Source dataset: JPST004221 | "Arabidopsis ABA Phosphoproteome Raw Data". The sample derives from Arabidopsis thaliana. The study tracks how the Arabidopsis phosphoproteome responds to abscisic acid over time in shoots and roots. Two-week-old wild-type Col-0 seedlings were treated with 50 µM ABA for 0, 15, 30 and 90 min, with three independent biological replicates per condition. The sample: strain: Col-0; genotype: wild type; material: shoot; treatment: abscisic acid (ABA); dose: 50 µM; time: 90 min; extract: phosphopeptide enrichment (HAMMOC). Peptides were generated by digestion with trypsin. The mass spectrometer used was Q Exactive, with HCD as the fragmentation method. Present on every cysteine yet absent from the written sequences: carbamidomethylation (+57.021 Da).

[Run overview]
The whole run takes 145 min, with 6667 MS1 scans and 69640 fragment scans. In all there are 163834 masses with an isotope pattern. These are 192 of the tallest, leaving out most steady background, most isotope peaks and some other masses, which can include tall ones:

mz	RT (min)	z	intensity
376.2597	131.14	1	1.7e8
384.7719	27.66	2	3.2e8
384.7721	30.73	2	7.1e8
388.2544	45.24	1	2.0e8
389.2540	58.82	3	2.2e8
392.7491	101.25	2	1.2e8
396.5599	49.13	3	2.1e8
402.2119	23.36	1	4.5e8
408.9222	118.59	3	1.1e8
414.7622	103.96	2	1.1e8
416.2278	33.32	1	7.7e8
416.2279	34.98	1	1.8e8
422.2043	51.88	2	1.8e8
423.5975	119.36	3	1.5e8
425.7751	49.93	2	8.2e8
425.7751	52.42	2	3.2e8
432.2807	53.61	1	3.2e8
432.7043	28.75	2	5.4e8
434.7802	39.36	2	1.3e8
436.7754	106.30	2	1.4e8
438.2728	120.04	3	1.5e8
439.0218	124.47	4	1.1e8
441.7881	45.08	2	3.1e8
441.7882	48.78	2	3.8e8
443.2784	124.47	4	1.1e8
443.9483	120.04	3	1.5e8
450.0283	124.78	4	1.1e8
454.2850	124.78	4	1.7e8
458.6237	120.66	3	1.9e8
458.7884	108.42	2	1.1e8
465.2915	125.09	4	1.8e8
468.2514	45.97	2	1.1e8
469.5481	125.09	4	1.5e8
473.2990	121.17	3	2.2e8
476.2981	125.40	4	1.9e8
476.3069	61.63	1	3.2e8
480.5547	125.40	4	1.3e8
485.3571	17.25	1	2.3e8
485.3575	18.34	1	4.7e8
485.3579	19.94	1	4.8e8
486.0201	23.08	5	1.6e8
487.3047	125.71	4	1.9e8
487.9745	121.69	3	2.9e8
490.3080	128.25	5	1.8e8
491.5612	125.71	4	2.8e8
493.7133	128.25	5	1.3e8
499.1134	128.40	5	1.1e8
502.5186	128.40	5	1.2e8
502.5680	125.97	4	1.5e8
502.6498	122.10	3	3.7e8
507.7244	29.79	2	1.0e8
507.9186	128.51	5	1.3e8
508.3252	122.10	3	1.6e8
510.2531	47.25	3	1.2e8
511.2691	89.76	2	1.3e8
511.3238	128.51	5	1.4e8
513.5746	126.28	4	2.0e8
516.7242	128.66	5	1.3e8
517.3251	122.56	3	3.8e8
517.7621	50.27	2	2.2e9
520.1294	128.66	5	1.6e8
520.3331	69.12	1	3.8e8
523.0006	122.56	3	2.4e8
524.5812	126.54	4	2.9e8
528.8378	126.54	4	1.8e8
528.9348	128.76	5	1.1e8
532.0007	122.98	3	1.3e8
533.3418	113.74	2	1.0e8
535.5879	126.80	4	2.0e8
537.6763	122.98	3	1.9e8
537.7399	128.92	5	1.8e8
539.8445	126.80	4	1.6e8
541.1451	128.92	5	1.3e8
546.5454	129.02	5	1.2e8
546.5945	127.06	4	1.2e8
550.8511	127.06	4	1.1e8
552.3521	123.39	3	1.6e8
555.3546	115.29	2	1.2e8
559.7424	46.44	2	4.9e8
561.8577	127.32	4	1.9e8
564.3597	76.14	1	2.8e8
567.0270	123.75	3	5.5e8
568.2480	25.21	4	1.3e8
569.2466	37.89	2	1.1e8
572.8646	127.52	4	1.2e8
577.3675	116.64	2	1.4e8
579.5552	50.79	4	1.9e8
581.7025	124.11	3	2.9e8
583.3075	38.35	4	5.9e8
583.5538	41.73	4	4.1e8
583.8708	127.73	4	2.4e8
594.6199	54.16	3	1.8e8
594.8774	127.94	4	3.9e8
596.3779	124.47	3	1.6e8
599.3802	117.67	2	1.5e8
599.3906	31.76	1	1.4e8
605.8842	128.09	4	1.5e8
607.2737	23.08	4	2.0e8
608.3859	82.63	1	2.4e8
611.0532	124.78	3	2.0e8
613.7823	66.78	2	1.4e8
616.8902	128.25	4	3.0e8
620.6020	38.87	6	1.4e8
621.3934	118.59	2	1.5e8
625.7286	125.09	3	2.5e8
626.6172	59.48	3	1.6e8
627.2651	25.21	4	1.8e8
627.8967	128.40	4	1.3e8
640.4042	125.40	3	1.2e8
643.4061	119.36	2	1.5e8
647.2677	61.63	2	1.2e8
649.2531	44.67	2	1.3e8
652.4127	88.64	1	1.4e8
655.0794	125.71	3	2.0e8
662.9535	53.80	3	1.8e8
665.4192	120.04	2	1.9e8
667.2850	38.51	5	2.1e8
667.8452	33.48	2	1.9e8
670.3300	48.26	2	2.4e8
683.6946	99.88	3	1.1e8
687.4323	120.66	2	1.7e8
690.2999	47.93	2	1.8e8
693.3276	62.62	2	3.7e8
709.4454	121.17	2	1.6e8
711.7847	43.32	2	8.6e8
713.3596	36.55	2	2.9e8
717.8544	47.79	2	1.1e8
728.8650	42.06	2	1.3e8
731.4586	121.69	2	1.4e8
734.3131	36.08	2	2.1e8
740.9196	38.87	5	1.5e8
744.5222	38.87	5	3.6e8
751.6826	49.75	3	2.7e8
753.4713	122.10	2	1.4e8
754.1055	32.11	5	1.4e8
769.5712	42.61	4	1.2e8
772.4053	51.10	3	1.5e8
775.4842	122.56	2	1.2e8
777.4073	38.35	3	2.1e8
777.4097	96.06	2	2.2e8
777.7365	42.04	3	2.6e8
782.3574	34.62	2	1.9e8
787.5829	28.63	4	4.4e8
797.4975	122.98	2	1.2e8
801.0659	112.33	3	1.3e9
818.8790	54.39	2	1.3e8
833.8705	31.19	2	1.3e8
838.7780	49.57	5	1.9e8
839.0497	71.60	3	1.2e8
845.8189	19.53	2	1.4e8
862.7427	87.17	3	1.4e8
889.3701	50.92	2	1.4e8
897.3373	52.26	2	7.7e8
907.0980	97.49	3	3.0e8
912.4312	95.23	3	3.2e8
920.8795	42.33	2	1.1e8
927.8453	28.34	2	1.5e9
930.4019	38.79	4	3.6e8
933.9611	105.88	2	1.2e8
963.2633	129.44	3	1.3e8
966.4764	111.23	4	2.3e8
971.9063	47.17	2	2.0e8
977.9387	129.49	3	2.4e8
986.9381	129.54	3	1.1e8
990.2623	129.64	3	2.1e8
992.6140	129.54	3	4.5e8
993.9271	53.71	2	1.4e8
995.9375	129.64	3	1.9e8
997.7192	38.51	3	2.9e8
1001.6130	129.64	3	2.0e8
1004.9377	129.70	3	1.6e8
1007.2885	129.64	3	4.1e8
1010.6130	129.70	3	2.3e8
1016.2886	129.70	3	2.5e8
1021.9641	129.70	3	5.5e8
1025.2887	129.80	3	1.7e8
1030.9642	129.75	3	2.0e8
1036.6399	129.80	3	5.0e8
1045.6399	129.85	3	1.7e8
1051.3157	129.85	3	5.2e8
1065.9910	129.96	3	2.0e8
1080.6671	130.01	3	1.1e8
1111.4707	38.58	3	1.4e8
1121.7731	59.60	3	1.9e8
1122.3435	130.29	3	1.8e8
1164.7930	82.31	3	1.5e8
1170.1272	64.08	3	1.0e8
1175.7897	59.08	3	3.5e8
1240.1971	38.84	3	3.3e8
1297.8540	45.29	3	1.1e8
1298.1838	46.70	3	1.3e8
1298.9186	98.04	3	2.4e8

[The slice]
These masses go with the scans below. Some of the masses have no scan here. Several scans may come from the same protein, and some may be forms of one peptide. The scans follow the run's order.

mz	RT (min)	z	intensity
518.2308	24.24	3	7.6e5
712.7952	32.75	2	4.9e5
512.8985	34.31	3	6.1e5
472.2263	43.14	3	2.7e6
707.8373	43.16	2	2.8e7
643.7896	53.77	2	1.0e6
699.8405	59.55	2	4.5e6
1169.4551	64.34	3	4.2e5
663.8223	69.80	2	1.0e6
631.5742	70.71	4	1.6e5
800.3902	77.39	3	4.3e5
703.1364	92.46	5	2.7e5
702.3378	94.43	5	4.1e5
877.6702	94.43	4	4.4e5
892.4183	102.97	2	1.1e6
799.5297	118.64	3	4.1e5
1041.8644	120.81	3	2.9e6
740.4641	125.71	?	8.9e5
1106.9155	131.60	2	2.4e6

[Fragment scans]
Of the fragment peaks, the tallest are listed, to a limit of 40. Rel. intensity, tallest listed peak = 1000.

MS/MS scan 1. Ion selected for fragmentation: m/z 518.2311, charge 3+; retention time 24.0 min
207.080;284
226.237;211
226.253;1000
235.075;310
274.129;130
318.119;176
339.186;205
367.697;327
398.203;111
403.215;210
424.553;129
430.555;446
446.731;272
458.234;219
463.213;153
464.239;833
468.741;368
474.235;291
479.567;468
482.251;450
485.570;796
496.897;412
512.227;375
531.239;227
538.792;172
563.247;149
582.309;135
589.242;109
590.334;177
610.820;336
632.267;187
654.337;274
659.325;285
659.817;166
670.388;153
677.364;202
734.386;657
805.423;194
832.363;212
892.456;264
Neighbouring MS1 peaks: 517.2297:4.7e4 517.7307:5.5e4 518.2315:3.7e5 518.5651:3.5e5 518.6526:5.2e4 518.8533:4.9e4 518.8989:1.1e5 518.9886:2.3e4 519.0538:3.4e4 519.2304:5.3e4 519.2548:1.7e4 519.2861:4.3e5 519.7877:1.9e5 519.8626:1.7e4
Likeliest peptide: M[+15.9949]SGSLASAGSVS[+79.9663]M[+15.9949]KK
Assignment confidence: 98%
Also possible: n/a
Protein: Uncharacterized membrane protein At1g16860 (At1g16860, Q9FZ45)
Labelled peaks:
207.080 → a2
235.075 → b2
339.186 → y6-H3PO4++
367.697 → y7-H3PO4++
403.215 → y8-H3PO4++
446.731 → y9-H3PO4++
482.251 → y10-H3PO4++
485.570 → precursor-H3PO4+++
496.897 → precursor-CH4SO+++
512.227 → precursor-H2O+++
531.239 → y10++
538.792 → y11-H3PO4++
563.247 → b6
582.309 → y12-H3PO4++
589.242 → y4
590.334 → y5-H3PO4
610.820 → y13-H3PO4++
632.267 → b7-H2O
654.337 → y14-H3PO4++
677.364 → y6-H3PO4
734.386 → y7-H3PO4
805.423 → y8-H3PO4
832.363 → y7
892.456 → y9-H3PO4

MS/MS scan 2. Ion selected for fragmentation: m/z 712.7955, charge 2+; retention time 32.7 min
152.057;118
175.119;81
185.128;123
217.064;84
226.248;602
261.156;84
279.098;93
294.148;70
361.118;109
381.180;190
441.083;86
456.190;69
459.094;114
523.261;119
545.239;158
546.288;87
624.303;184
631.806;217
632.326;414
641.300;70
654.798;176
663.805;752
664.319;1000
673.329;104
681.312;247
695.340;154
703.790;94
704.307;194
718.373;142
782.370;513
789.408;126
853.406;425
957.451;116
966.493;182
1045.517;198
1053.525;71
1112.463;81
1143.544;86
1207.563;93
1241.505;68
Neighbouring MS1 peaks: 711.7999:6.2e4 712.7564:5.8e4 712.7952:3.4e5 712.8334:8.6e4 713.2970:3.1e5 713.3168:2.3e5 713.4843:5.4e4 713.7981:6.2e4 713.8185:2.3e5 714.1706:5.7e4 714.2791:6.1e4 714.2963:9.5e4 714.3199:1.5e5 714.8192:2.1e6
Likeliest peptide: M[+15.9949]S[+79.9663]GSLASAGSVSM[+15.9949]K
Assignment confidence: 99%
Also possible: n/a
Protein: Uncharacterized membrane protein At1g16860 (At1g16860, Q9FZ45)
Labelled peaks:
185.128 → int(LA)
217.064 → b2-H3PO4
294.148 → y2
361.118 → b4-H3PO4
381.180 → y3
441.083 → b4-H2O
459.094 → b4
545.239 → b6-H3PO4
624.303 → y6
663.805 → precursor-H3PO4++
695.340 → y7
703.790 → precursor-H2O++
718.373 → y8-CH4SO
782.370 → y8
789.408 → y9-CH4SO
853.406 → y9
966.493 → y10
1053.525 → y11

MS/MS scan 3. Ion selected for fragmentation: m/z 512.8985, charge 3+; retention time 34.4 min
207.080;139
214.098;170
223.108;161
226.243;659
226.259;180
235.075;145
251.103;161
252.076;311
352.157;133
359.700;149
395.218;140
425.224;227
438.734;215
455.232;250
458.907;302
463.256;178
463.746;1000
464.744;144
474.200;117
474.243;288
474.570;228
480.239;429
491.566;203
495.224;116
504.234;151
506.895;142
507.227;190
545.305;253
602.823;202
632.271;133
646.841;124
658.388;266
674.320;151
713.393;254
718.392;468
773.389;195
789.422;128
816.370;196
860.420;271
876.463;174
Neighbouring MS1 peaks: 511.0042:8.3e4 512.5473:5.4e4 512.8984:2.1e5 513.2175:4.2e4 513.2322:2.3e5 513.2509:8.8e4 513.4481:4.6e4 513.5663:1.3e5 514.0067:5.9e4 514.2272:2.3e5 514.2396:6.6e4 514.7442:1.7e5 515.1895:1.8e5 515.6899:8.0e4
Likeliest peptide: M[+15.9949]SGSLASAGSVS[+79.9663]MKK
Assignment confidence: 60%
Also possible: M[+15.9949]SGSLASAGS[+79.9663]VSMKK, probability 30%
The fragments leave the site open.
Protein: Uncharacterized membrane protein At1g16860 (At1g16860, Q9FZ45)
Labelled peaks for the leading candidate:
207.080 → a2
235.075 → b2
359.700 → y7-H3PO4++
395.218 → y8-H3PO4++
438.734 → y9-H3PO4++
474.200 → b5-H2O
474.243 → y10-H3PO4++
480.239 → precursor-H3PO4+++
491.566 → precursor-CH4SO+++
506.895 → precursor-H2O+++
507.227 → precursor-NH3+++
602.823 → y13-H3PO4++
632.271 → b7-H2O
718.392 → y7-H3PO4
789.422 → y8-H3PO4
816.370 → y7
876.463 → y9-H3PO4

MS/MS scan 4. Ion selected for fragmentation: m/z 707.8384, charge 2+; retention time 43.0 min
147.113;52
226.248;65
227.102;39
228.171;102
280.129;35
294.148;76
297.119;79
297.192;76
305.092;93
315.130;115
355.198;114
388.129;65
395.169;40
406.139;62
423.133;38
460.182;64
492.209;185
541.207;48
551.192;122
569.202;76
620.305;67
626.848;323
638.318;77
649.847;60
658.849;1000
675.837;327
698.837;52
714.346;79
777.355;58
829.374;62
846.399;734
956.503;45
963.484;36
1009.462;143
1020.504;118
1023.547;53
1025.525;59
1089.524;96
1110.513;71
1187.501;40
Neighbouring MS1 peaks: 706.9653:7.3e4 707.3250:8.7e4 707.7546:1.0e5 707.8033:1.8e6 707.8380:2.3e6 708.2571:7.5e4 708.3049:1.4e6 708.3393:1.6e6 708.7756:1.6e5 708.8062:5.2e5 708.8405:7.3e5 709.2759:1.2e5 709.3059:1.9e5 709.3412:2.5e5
Likeliest peptide: KVS[+79.9663]GPLDSSGLM[+15.9949]K
Assignment confidence: 99%
Also possible: n/a
Protein: Uncharacterized membrane protein At1g16860 (At1g16860, Q9FZ45)
Labelled peaks:
147.113 → y1
228.171 → b2
294.148 → y2
297.192 → b3-H3PO4
395.169 → b3
620.305 → y6-H2O
638.318 → y6
658.849 → precursor-H3PO4++
675.837 → precursor-CH4SO++
698.837 → precursor-H2O++
777.355 → b7
956.503 → y10-CH4SO
963.484 → y9
1020.504 → y10
1023.547 → b11-H3PO4
1089.524 → y11-H3PO4
1187.501 → y11
Likely interfering peptide: SGCTYPEKPDFN/2 at m/z 707.80, with y2 280.129, b3 305.092, b4 406.139, y4 492.209, b5 569.202, y7 846.399, y8 1009.462, y9 1110.513

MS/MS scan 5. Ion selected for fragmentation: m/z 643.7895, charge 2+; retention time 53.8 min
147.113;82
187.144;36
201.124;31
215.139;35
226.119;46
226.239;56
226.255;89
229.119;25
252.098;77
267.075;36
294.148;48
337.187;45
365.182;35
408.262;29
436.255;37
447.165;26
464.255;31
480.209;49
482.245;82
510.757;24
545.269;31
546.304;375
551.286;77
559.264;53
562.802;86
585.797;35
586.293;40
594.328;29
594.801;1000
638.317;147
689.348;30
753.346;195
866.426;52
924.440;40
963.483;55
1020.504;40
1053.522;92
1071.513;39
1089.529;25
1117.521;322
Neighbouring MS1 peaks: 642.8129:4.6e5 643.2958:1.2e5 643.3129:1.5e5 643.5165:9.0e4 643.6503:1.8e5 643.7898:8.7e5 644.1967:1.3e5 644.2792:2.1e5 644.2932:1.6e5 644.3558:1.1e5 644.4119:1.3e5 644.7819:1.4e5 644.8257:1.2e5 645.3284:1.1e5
Compared with scan 4, this peptide measures about 128.10 Da lighter. Recurring here: that scan's y1, y2, y6, y9 and y10. Moved by the same mass: scan 4's b3 to 267.075 (b2 here).
Likeliest peptide: VS[+79.9663]GPLDSSGLM[+15.9949]K
Assignment confidence: 99%
Also possible: n/a
Protein: Uncharacterized membrane protein At1g16860 (At1g16860, Q9FZ45)
Labelled peaks:
147.113 → y1
201.124 → int(LD-CO)
226.119 → b3-H3PO4
229.119 → int(LD)
267.075 → b2
294.148 → y2
436.255 → b5-H3PO4
464.255 → y4
482.245 → y9++
510.757 → y10++
545.269 → y11-H3PO4++
551.286 → y5
594.801 → precursor-H3PO4++
638.317 → y6
689.348 → y7-CH4SO
753.346 → y7
866.426 → y8
963.483 → y9
1020.504 → y10
1089.529 → y11-H3PO4

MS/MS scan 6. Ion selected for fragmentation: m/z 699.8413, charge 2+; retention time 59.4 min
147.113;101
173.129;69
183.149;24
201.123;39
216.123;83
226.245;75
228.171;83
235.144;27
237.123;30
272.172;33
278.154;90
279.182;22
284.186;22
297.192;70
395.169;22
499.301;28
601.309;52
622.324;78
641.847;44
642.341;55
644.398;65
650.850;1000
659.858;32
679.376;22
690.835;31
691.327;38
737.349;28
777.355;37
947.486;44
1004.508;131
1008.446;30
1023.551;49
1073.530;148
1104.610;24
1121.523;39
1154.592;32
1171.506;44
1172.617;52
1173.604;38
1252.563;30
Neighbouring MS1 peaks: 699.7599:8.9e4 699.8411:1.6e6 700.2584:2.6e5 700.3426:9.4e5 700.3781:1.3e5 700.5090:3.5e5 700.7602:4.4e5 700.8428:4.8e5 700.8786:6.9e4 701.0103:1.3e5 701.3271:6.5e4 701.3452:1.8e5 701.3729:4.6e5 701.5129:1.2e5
Compared with scan 4, this peptide measures about 15.99 Da lighter. Recurring here: scan 4's b2, b3, b7 and y1. Shifted by that mass: scan 4's y2 to 278.154, y6 to 622.324, y9 to 947.486, y10 to 1004.508, y11 to 1171.506.
Likeliest peptide: KVS[+79.9663]GPLDSSGLMK
Assignment confidence: 99%
Also possible: n/a
Protein: Uncharacterized membrane protein At1g16860 (At1g16860, Q9FZ45)
Labelled peaks:
147.113 → y1
228.171 → b2
278.154 → y2
297.192 → b3-H3PO4
395.169 → b3
622.324 → y6
650.850 → precursor-H3PO4++
679.376 → b7-H3PO4
690.835 → precursor-H2O++
691.327 → precursor-NH3++
737.349 → y7
777.355 → b7
947.486 → y9
1004.508 → y10
1008.446 → b10
1023.551 → b11-H3PO4
1073.530 → y11-H3PO4
1121.523 → b11
1154.592 → b12-H3PO4
1171.506 → y11
1252.563 → b12

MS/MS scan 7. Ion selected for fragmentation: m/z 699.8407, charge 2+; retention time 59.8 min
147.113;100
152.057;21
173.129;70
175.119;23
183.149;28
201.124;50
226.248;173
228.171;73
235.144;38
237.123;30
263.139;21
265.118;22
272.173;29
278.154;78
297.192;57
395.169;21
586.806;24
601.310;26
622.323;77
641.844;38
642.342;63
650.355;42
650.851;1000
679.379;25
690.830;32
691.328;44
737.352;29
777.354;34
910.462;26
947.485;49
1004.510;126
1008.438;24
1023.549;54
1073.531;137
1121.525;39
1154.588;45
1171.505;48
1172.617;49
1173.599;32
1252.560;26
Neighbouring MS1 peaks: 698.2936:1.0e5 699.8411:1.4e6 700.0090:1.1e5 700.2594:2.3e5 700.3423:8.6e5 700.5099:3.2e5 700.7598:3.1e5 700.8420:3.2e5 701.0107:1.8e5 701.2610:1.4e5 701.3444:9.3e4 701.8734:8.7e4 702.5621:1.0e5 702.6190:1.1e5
Same precursor as scan 6 and at about the same time. Shared peaks include scan 6's b12, y1, y2, y6, y7, y9, y10 and y11.
Likeliest peptide: KVS[+79.9663]GPLDSSGLMK
Assignment confidence: 99%
Also possible: n/a
Protein: Uncharacterized membrane protein At1g16860 (At1g16860, Q9FZ45)
Labelled peaks:
147.113 → y1
228.171 → b2
278.154 → y2
297.192 → b3-H3PO4
395.169 → b3
586.806 → y12-H3PO4++
622.323 → y6
650.851 → precursor-H3PO4++
679.379 → b7-H3PO4
690.830 → precursor-H2O++
691.328 → precursor-NH3++
737.352 → y7
777.354 → b7
910.462 → b10-H3PO4
947.485 → y9
1004.510 → y10
1008.438 → b10
1023.549 → b11-H3PO4
1073.531 → y11-H3PO4
1121.525 → b11
1154.588 → b12-H3PO4
1171.505 → y11
1252.560 → b12

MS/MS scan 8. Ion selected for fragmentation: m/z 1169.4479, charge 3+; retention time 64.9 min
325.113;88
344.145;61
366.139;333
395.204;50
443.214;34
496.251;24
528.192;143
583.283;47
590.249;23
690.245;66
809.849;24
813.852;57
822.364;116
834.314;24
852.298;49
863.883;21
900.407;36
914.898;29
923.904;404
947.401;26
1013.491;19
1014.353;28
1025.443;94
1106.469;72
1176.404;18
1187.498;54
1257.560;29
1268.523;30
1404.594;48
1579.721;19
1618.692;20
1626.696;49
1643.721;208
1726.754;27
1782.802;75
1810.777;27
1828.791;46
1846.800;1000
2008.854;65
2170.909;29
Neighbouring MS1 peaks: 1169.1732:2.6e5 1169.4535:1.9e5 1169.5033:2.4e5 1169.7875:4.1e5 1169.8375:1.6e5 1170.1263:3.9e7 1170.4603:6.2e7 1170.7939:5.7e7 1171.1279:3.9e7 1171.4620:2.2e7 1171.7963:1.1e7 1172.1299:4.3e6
Likeliest peptide: no reliable match

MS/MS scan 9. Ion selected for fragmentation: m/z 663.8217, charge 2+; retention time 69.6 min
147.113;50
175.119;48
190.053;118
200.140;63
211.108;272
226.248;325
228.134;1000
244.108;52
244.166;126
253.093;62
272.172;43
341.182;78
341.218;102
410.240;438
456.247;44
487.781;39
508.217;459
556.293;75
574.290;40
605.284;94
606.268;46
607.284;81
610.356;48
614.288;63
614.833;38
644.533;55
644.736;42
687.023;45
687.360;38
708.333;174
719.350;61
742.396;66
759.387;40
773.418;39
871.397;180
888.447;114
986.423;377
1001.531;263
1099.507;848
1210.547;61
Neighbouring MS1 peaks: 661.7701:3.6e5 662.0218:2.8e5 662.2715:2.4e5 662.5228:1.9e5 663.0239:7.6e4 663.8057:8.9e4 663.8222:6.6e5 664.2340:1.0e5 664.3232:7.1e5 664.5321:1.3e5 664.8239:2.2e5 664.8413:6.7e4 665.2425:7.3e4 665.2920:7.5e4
Likeliest peptide: VQLDYTVPS[+79.9663]PK
Assignment confidence: 99%
Also possible: n/a
Protein: Isoaspartyl peptidase/L-asparaginase 1 (At5g08100, P50287)
Labelled peaks:
147.113 → y1
200.140 → a2
211.108 → b2-NH3
228.134 → b2
244.166 → y2
341.218 → b3
410.240 → y4-H3PO4
456.247 → b4
508.217 → y4
605.284 → y10-H2O++
607.284 → y5
610.356 → y6-H3PO4
614.288 → y10++
614.833 → precursor-H3PO4++
708.333 → y6
773.418 → y7-H3PO4
871.397 → y7
888.447 → y8-H3PO4
986.423 → y8
1001.531 → y9-H3PO4
1099.507 → y9
1210.547 → y10-NH3

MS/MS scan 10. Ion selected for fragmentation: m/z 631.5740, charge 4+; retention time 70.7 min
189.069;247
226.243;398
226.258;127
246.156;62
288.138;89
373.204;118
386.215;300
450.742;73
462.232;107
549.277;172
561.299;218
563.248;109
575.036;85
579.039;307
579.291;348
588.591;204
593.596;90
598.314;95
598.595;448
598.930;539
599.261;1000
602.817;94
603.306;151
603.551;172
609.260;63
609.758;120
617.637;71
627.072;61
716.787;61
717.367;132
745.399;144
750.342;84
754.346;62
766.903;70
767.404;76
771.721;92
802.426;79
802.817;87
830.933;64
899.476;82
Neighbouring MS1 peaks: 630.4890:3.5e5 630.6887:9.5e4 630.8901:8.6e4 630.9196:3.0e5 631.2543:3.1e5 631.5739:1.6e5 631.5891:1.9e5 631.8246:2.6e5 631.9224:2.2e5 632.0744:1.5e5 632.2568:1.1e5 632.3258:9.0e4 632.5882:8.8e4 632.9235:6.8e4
Likeliest peptide: IPHSEDAIQVTQHAANHLVSEAR
Assignment confidence: 90%
Also possible: n/a
Protein: Gamma-glutamyl hydrolase 2 (GGH2, O65355)
Labelled peaks:
246.156 → y2
462.232 → y4
561.299 → y5
579.039 → y21++++
579.291 → y21++++ M+1
602.817 → y11++
603.306 → y22++++
627.072 → precursor-H2O++++
717.367 → y13++
750.342 → b7
766.903 → y14++
767.404 → y14++ M+1
771.721 → y21+++
830.933 → y15++

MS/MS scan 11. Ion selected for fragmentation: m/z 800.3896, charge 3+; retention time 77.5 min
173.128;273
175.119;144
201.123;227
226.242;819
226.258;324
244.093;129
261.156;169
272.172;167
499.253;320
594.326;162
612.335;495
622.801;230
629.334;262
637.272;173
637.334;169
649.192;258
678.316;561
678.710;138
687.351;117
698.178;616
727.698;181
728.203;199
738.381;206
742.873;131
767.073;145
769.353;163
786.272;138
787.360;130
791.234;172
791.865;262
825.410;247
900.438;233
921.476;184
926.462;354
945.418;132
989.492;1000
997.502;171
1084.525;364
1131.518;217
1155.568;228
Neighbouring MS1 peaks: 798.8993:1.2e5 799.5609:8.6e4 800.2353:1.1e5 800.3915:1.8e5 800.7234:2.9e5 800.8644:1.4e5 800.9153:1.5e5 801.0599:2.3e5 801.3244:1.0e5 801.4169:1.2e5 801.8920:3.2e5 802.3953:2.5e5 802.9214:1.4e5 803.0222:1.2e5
Likeliest peptide: TVGCVAVDSAGNLASATSTGGYVNK
Assignment confidence: 90%
Also possible: n/a
Protein: Isoaspartyl peptidase/L-asparaginase 1 (At5g08100, P50287)
Labelled peaks:
173.128 → a2
201.123 → b2
261.156 → y2
499.253 → y10++
637.334 → y6
687.351 → b7
738.381 → y7
825.410 → y8
926.462 → y9
997.502 → y10
1084.525 → y11
1131.518 → b12
1155.568 → y12

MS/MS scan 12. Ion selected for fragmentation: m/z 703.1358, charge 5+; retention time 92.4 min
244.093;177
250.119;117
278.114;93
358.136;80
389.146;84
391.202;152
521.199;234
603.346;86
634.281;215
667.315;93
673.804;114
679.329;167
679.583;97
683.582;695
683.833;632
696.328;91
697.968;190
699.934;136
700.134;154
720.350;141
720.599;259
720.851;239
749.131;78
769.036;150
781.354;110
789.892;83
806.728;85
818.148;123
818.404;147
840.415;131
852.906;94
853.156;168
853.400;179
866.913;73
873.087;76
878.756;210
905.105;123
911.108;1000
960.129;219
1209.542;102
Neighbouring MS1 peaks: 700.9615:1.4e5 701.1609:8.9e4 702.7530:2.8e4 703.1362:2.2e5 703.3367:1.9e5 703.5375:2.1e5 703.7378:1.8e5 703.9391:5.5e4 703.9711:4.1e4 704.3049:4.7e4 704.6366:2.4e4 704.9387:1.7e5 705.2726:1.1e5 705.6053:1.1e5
Likeliest peptide: NENYLFPDTIGHHIQSVTVHDGEW[+3.9949]DTQGGIK
Assignment confidence: 35%
Also possible: n/a
Protein: hypothetical protein (AT9943_LOCUS12109, A0A7G2EQP0), if the peptide is right
Labelled peaks:
244.093 → b2
250.119 → int(NY-CO)
278.114 → int(NY)
358.136 → b3
521.199 → b4
603.346 → y6
634.281 → b5
673.804 → y12++
769.036 → y21+++
781.354 → b6
806.728 → b21+++
840.415 → y23+++
866.913 → y16++
878.756 → y24+++
911.108 → y25+++
960.129 → y26+++
1209.542 → y11

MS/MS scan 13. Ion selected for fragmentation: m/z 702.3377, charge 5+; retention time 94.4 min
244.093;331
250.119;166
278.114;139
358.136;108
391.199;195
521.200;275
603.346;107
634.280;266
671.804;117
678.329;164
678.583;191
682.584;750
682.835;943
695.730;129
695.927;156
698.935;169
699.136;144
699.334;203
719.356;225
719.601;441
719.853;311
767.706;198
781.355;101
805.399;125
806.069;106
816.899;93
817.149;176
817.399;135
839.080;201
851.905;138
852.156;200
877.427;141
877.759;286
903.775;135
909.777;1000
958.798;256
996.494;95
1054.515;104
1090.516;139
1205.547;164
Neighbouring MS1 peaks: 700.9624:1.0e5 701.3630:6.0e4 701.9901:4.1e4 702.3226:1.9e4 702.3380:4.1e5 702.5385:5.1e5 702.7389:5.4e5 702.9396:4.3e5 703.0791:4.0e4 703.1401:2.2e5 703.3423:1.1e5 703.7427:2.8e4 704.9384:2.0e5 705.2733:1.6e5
Likeliest peptide: NENYLFPDTIGHHIQSVTVHDGEWDTQGGIK
Assignment confidence: 90%
Also possible: n/a
Protein: hypothetical protein (AT9943_LOCUS12109, A0A7G2EQP0)
Labelled peaks:
244.093 → b2
250.119 → int(NY-CO)
278.114 → int(NY)
358.136 → b3
391.199 → int(NYL)
521.200 → b4
603.346 → y6
634.280 → b5
671.804 → y12++
698.935 → precursor-NH3^5
699.136 → precursor-NH3^5 M+1
699.334 → precursor-NH3^5 M+2
767.706 → y21+++
781.355 → b6
805.399 → y22+++
817.399 → b14-H2O++
839.080 → y23+++
877.427 → y24+++
877.759 → y24+++ M+1
909.777 → y25+++
958.798 → y26+++
996.494 → y27+++
1090.516 → y10
1205.547 → y11

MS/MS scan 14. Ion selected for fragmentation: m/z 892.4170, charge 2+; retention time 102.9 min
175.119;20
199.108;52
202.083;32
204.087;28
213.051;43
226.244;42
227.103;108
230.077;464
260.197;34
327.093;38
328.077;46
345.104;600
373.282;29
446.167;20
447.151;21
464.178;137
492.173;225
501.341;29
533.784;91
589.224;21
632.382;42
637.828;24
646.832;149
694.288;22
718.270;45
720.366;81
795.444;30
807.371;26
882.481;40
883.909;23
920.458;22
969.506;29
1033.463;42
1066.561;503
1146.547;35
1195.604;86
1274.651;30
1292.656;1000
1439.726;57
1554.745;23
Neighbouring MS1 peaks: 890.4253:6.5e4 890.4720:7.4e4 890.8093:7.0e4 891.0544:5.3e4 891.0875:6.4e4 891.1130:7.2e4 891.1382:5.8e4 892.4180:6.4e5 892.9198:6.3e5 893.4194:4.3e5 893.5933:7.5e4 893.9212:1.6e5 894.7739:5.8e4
Likeliest peptide: NDDFPEPSSYMQLLK
Assignment confidence: 99%
Also possible: n/a
Protein: hypothetical protein (AT9943_LOCUS12109, A0A7G2EQP0)
Labelled peaks:
199.108 → int(PE-CO)
202.083 → a2
213.051 → b2-NH3
227.103 → int(PE)
230.077 → b2
260.197 → y2
327.093 → b3-H2O
328.077 → b3-NH3
345.104 → b3
373.282 → y3
464.178 → a4
492.173 → b4
501.341 → y4
533.784 → y9++
589.224 → b5
632.382 → y5
637.828 → y11-H2O++
646.832 → y11++
694.288 → int(PSSYMQ)
718.270 → b6
720.366 → y12++
795.444 → y6
882.481 → y7
883.909 → precursor-NH3++
969.506 → y8
1066.561 → y9
1195.604 → y10
1274.651 → y11-H2O
1292.656 → y11
1439.726 → y12
1554.745 → y13

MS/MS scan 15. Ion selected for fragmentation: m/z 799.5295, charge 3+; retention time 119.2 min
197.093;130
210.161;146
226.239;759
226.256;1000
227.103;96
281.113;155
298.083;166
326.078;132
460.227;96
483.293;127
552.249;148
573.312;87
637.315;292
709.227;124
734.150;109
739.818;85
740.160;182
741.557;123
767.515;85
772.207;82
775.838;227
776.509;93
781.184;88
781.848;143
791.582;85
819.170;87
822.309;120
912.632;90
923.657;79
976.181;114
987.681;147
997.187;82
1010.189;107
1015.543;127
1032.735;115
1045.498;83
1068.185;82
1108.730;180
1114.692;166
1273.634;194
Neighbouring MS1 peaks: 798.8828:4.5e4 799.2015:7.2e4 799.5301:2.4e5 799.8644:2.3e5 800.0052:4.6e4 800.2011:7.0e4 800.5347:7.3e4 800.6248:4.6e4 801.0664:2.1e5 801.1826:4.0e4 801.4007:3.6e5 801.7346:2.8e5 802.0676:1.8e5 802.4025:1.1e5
Likeliest peptide: no reliable match

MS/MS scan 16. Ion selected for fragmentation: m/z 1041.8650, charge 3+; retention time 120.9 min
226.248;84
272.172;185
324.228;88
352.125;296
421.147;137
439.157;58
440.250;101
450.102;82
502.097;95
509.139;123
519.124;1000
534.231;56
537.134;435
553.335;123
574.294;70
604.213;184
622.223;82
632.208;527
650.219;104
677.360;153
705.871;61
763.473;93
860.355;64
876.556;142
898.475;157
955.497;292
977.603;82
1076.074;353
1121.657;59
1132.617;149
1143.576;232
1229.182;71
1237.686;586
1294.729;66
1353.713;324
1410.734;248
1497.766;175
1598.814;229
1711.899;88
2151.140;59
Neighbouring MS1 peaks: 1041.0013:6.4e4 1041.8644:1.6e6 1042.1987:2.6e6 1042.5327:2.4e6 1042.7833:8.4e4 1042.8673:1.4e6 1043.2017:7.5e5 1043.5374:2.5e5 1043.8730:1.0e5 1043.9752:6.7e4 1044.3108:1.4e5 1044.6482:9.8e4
Likeliest peptide: [-17.0265]-QNS[+79.9663]GSIPILPATGLITSGPITSGPLNSSGAPR
Assignment confidence: 90%
Also possible: n/a
Protein: Uncharacterized membrane protein At1g16860 (At1g16860, Q9FZ45)
Labelled peaks:
272.172 → y2
324.228 → int(IPI)
352.125 → b4-H3PO4
439.157 → b5-H3PO4
440.250 → int(PATGL)
450.102 → b4
509.139 → a5
519.124 → b5-H2O
537.134 → b5
553.335 → int(PATGLI)
574.294 → y6
622.223 → a6
632.208 → b6-H2O
650.219 → b6
677.360 → y14++
705.871 → y15++
860.355 → b8
898.475 → y9
955.497 → y10
1076.074 → y23++
1132.617 → y24++
1143.576 → y12
1229.182 → y26-NH3++
1237.686 → y26++
1353.713 → y14
1410.734 → y15
1497.766 → y16
1598.814 → y17
1711.899 → y18
2151.140 → y23

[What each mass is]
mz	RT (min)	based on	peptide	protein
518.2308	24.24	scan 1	M[+15.9949]SGSLASAGSVS[+79.9663]M[+15.9949]KK	At1g16860
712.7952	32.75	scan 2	M[+15.9949]S[+79.9663]GSLASAGSVSM[+15.9949]K	At1g16860
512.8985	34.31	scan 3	M[+15.9949]SGSLASAGSVS[+79.9663]MKK (site uncertain)	At1g16860
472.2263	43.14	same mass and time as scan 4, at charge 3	KVS[+79.9663]GPLDSSGLM[+15.9949]K	At1g16860
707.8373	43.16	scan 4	KVS[+79.9663]GPLDSSGLM[+15.9949]K	At1g16860
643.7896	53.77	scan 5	VS[+79.9663]GPLDSSGLM[+15.9949]K	At1g16860
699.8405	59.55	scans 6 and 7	KVS[+79.9663]GPLDSSGLMK	At1g16860
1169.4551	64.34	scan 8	not assigned	-
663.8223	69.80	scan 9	VQLDYTVPS[+79.9663]PK	At5g08100
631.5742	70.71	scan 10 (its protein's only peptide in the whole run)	IPHSEDAIQVTQHAANHLVSEAR	GGH2 (rests on one peptide)
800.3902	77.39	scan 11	TVGCVAVDSAGNLASATSTGGYVNK	At5g08100
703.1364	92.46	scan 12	NENYLFPDTIGHHIQSVTVHDGEW[+3.9949]DTQGGIK (only a guess)	hypothetical protein (A0A7G2EQP0), if the peptide is right
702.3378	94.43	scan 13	NENYLFPDTIGHHIQSVTVHDGEWDTQGGIK	hypothetical protein (A0A7G2EQP0)
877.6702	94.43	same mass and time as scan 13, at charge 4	NENYLFPDTIGHHIQSVTVHDGEWDTQGGIK	hypothetical protein (A0A7G2EQP0)
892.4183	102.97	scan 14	NDDFPEPSSYMQLLK	hypothetical protein (A0A7G2EQP0)
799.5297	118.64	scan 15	not assigned	-
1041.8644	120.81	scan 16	[-17.0265]-QNS[+79.9663]GSIPILPATGLITSGPITSGPLNSSGAPR	At1g16860
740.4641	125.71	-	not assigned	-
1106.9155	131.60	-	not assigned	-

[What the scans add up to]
- Scans 1, 2, 3, 4, 5, 6, 7 and 16: 5 peptides of Uncharacterized membrane protein At1g16860 (At1g16860, Q9FZ45). These scans cover residues 94-108 and 135-179 of its 474 residues.
- Scans 9 and 11: 2 peptides of Isoaspartyl peptidase/L-asparaginase 1 (At5g08100, P50287). These scans cover residues 161-171 and 183-207 of its 315 residues.
- Scans 13 and 14: 2 peptides of hypothetical protein (AT9943_LOCUS12109, A0A7G2EQP0). These scans cover residues 26-56 and 125-139 of its 226 residues. Scan 12 may belong here too.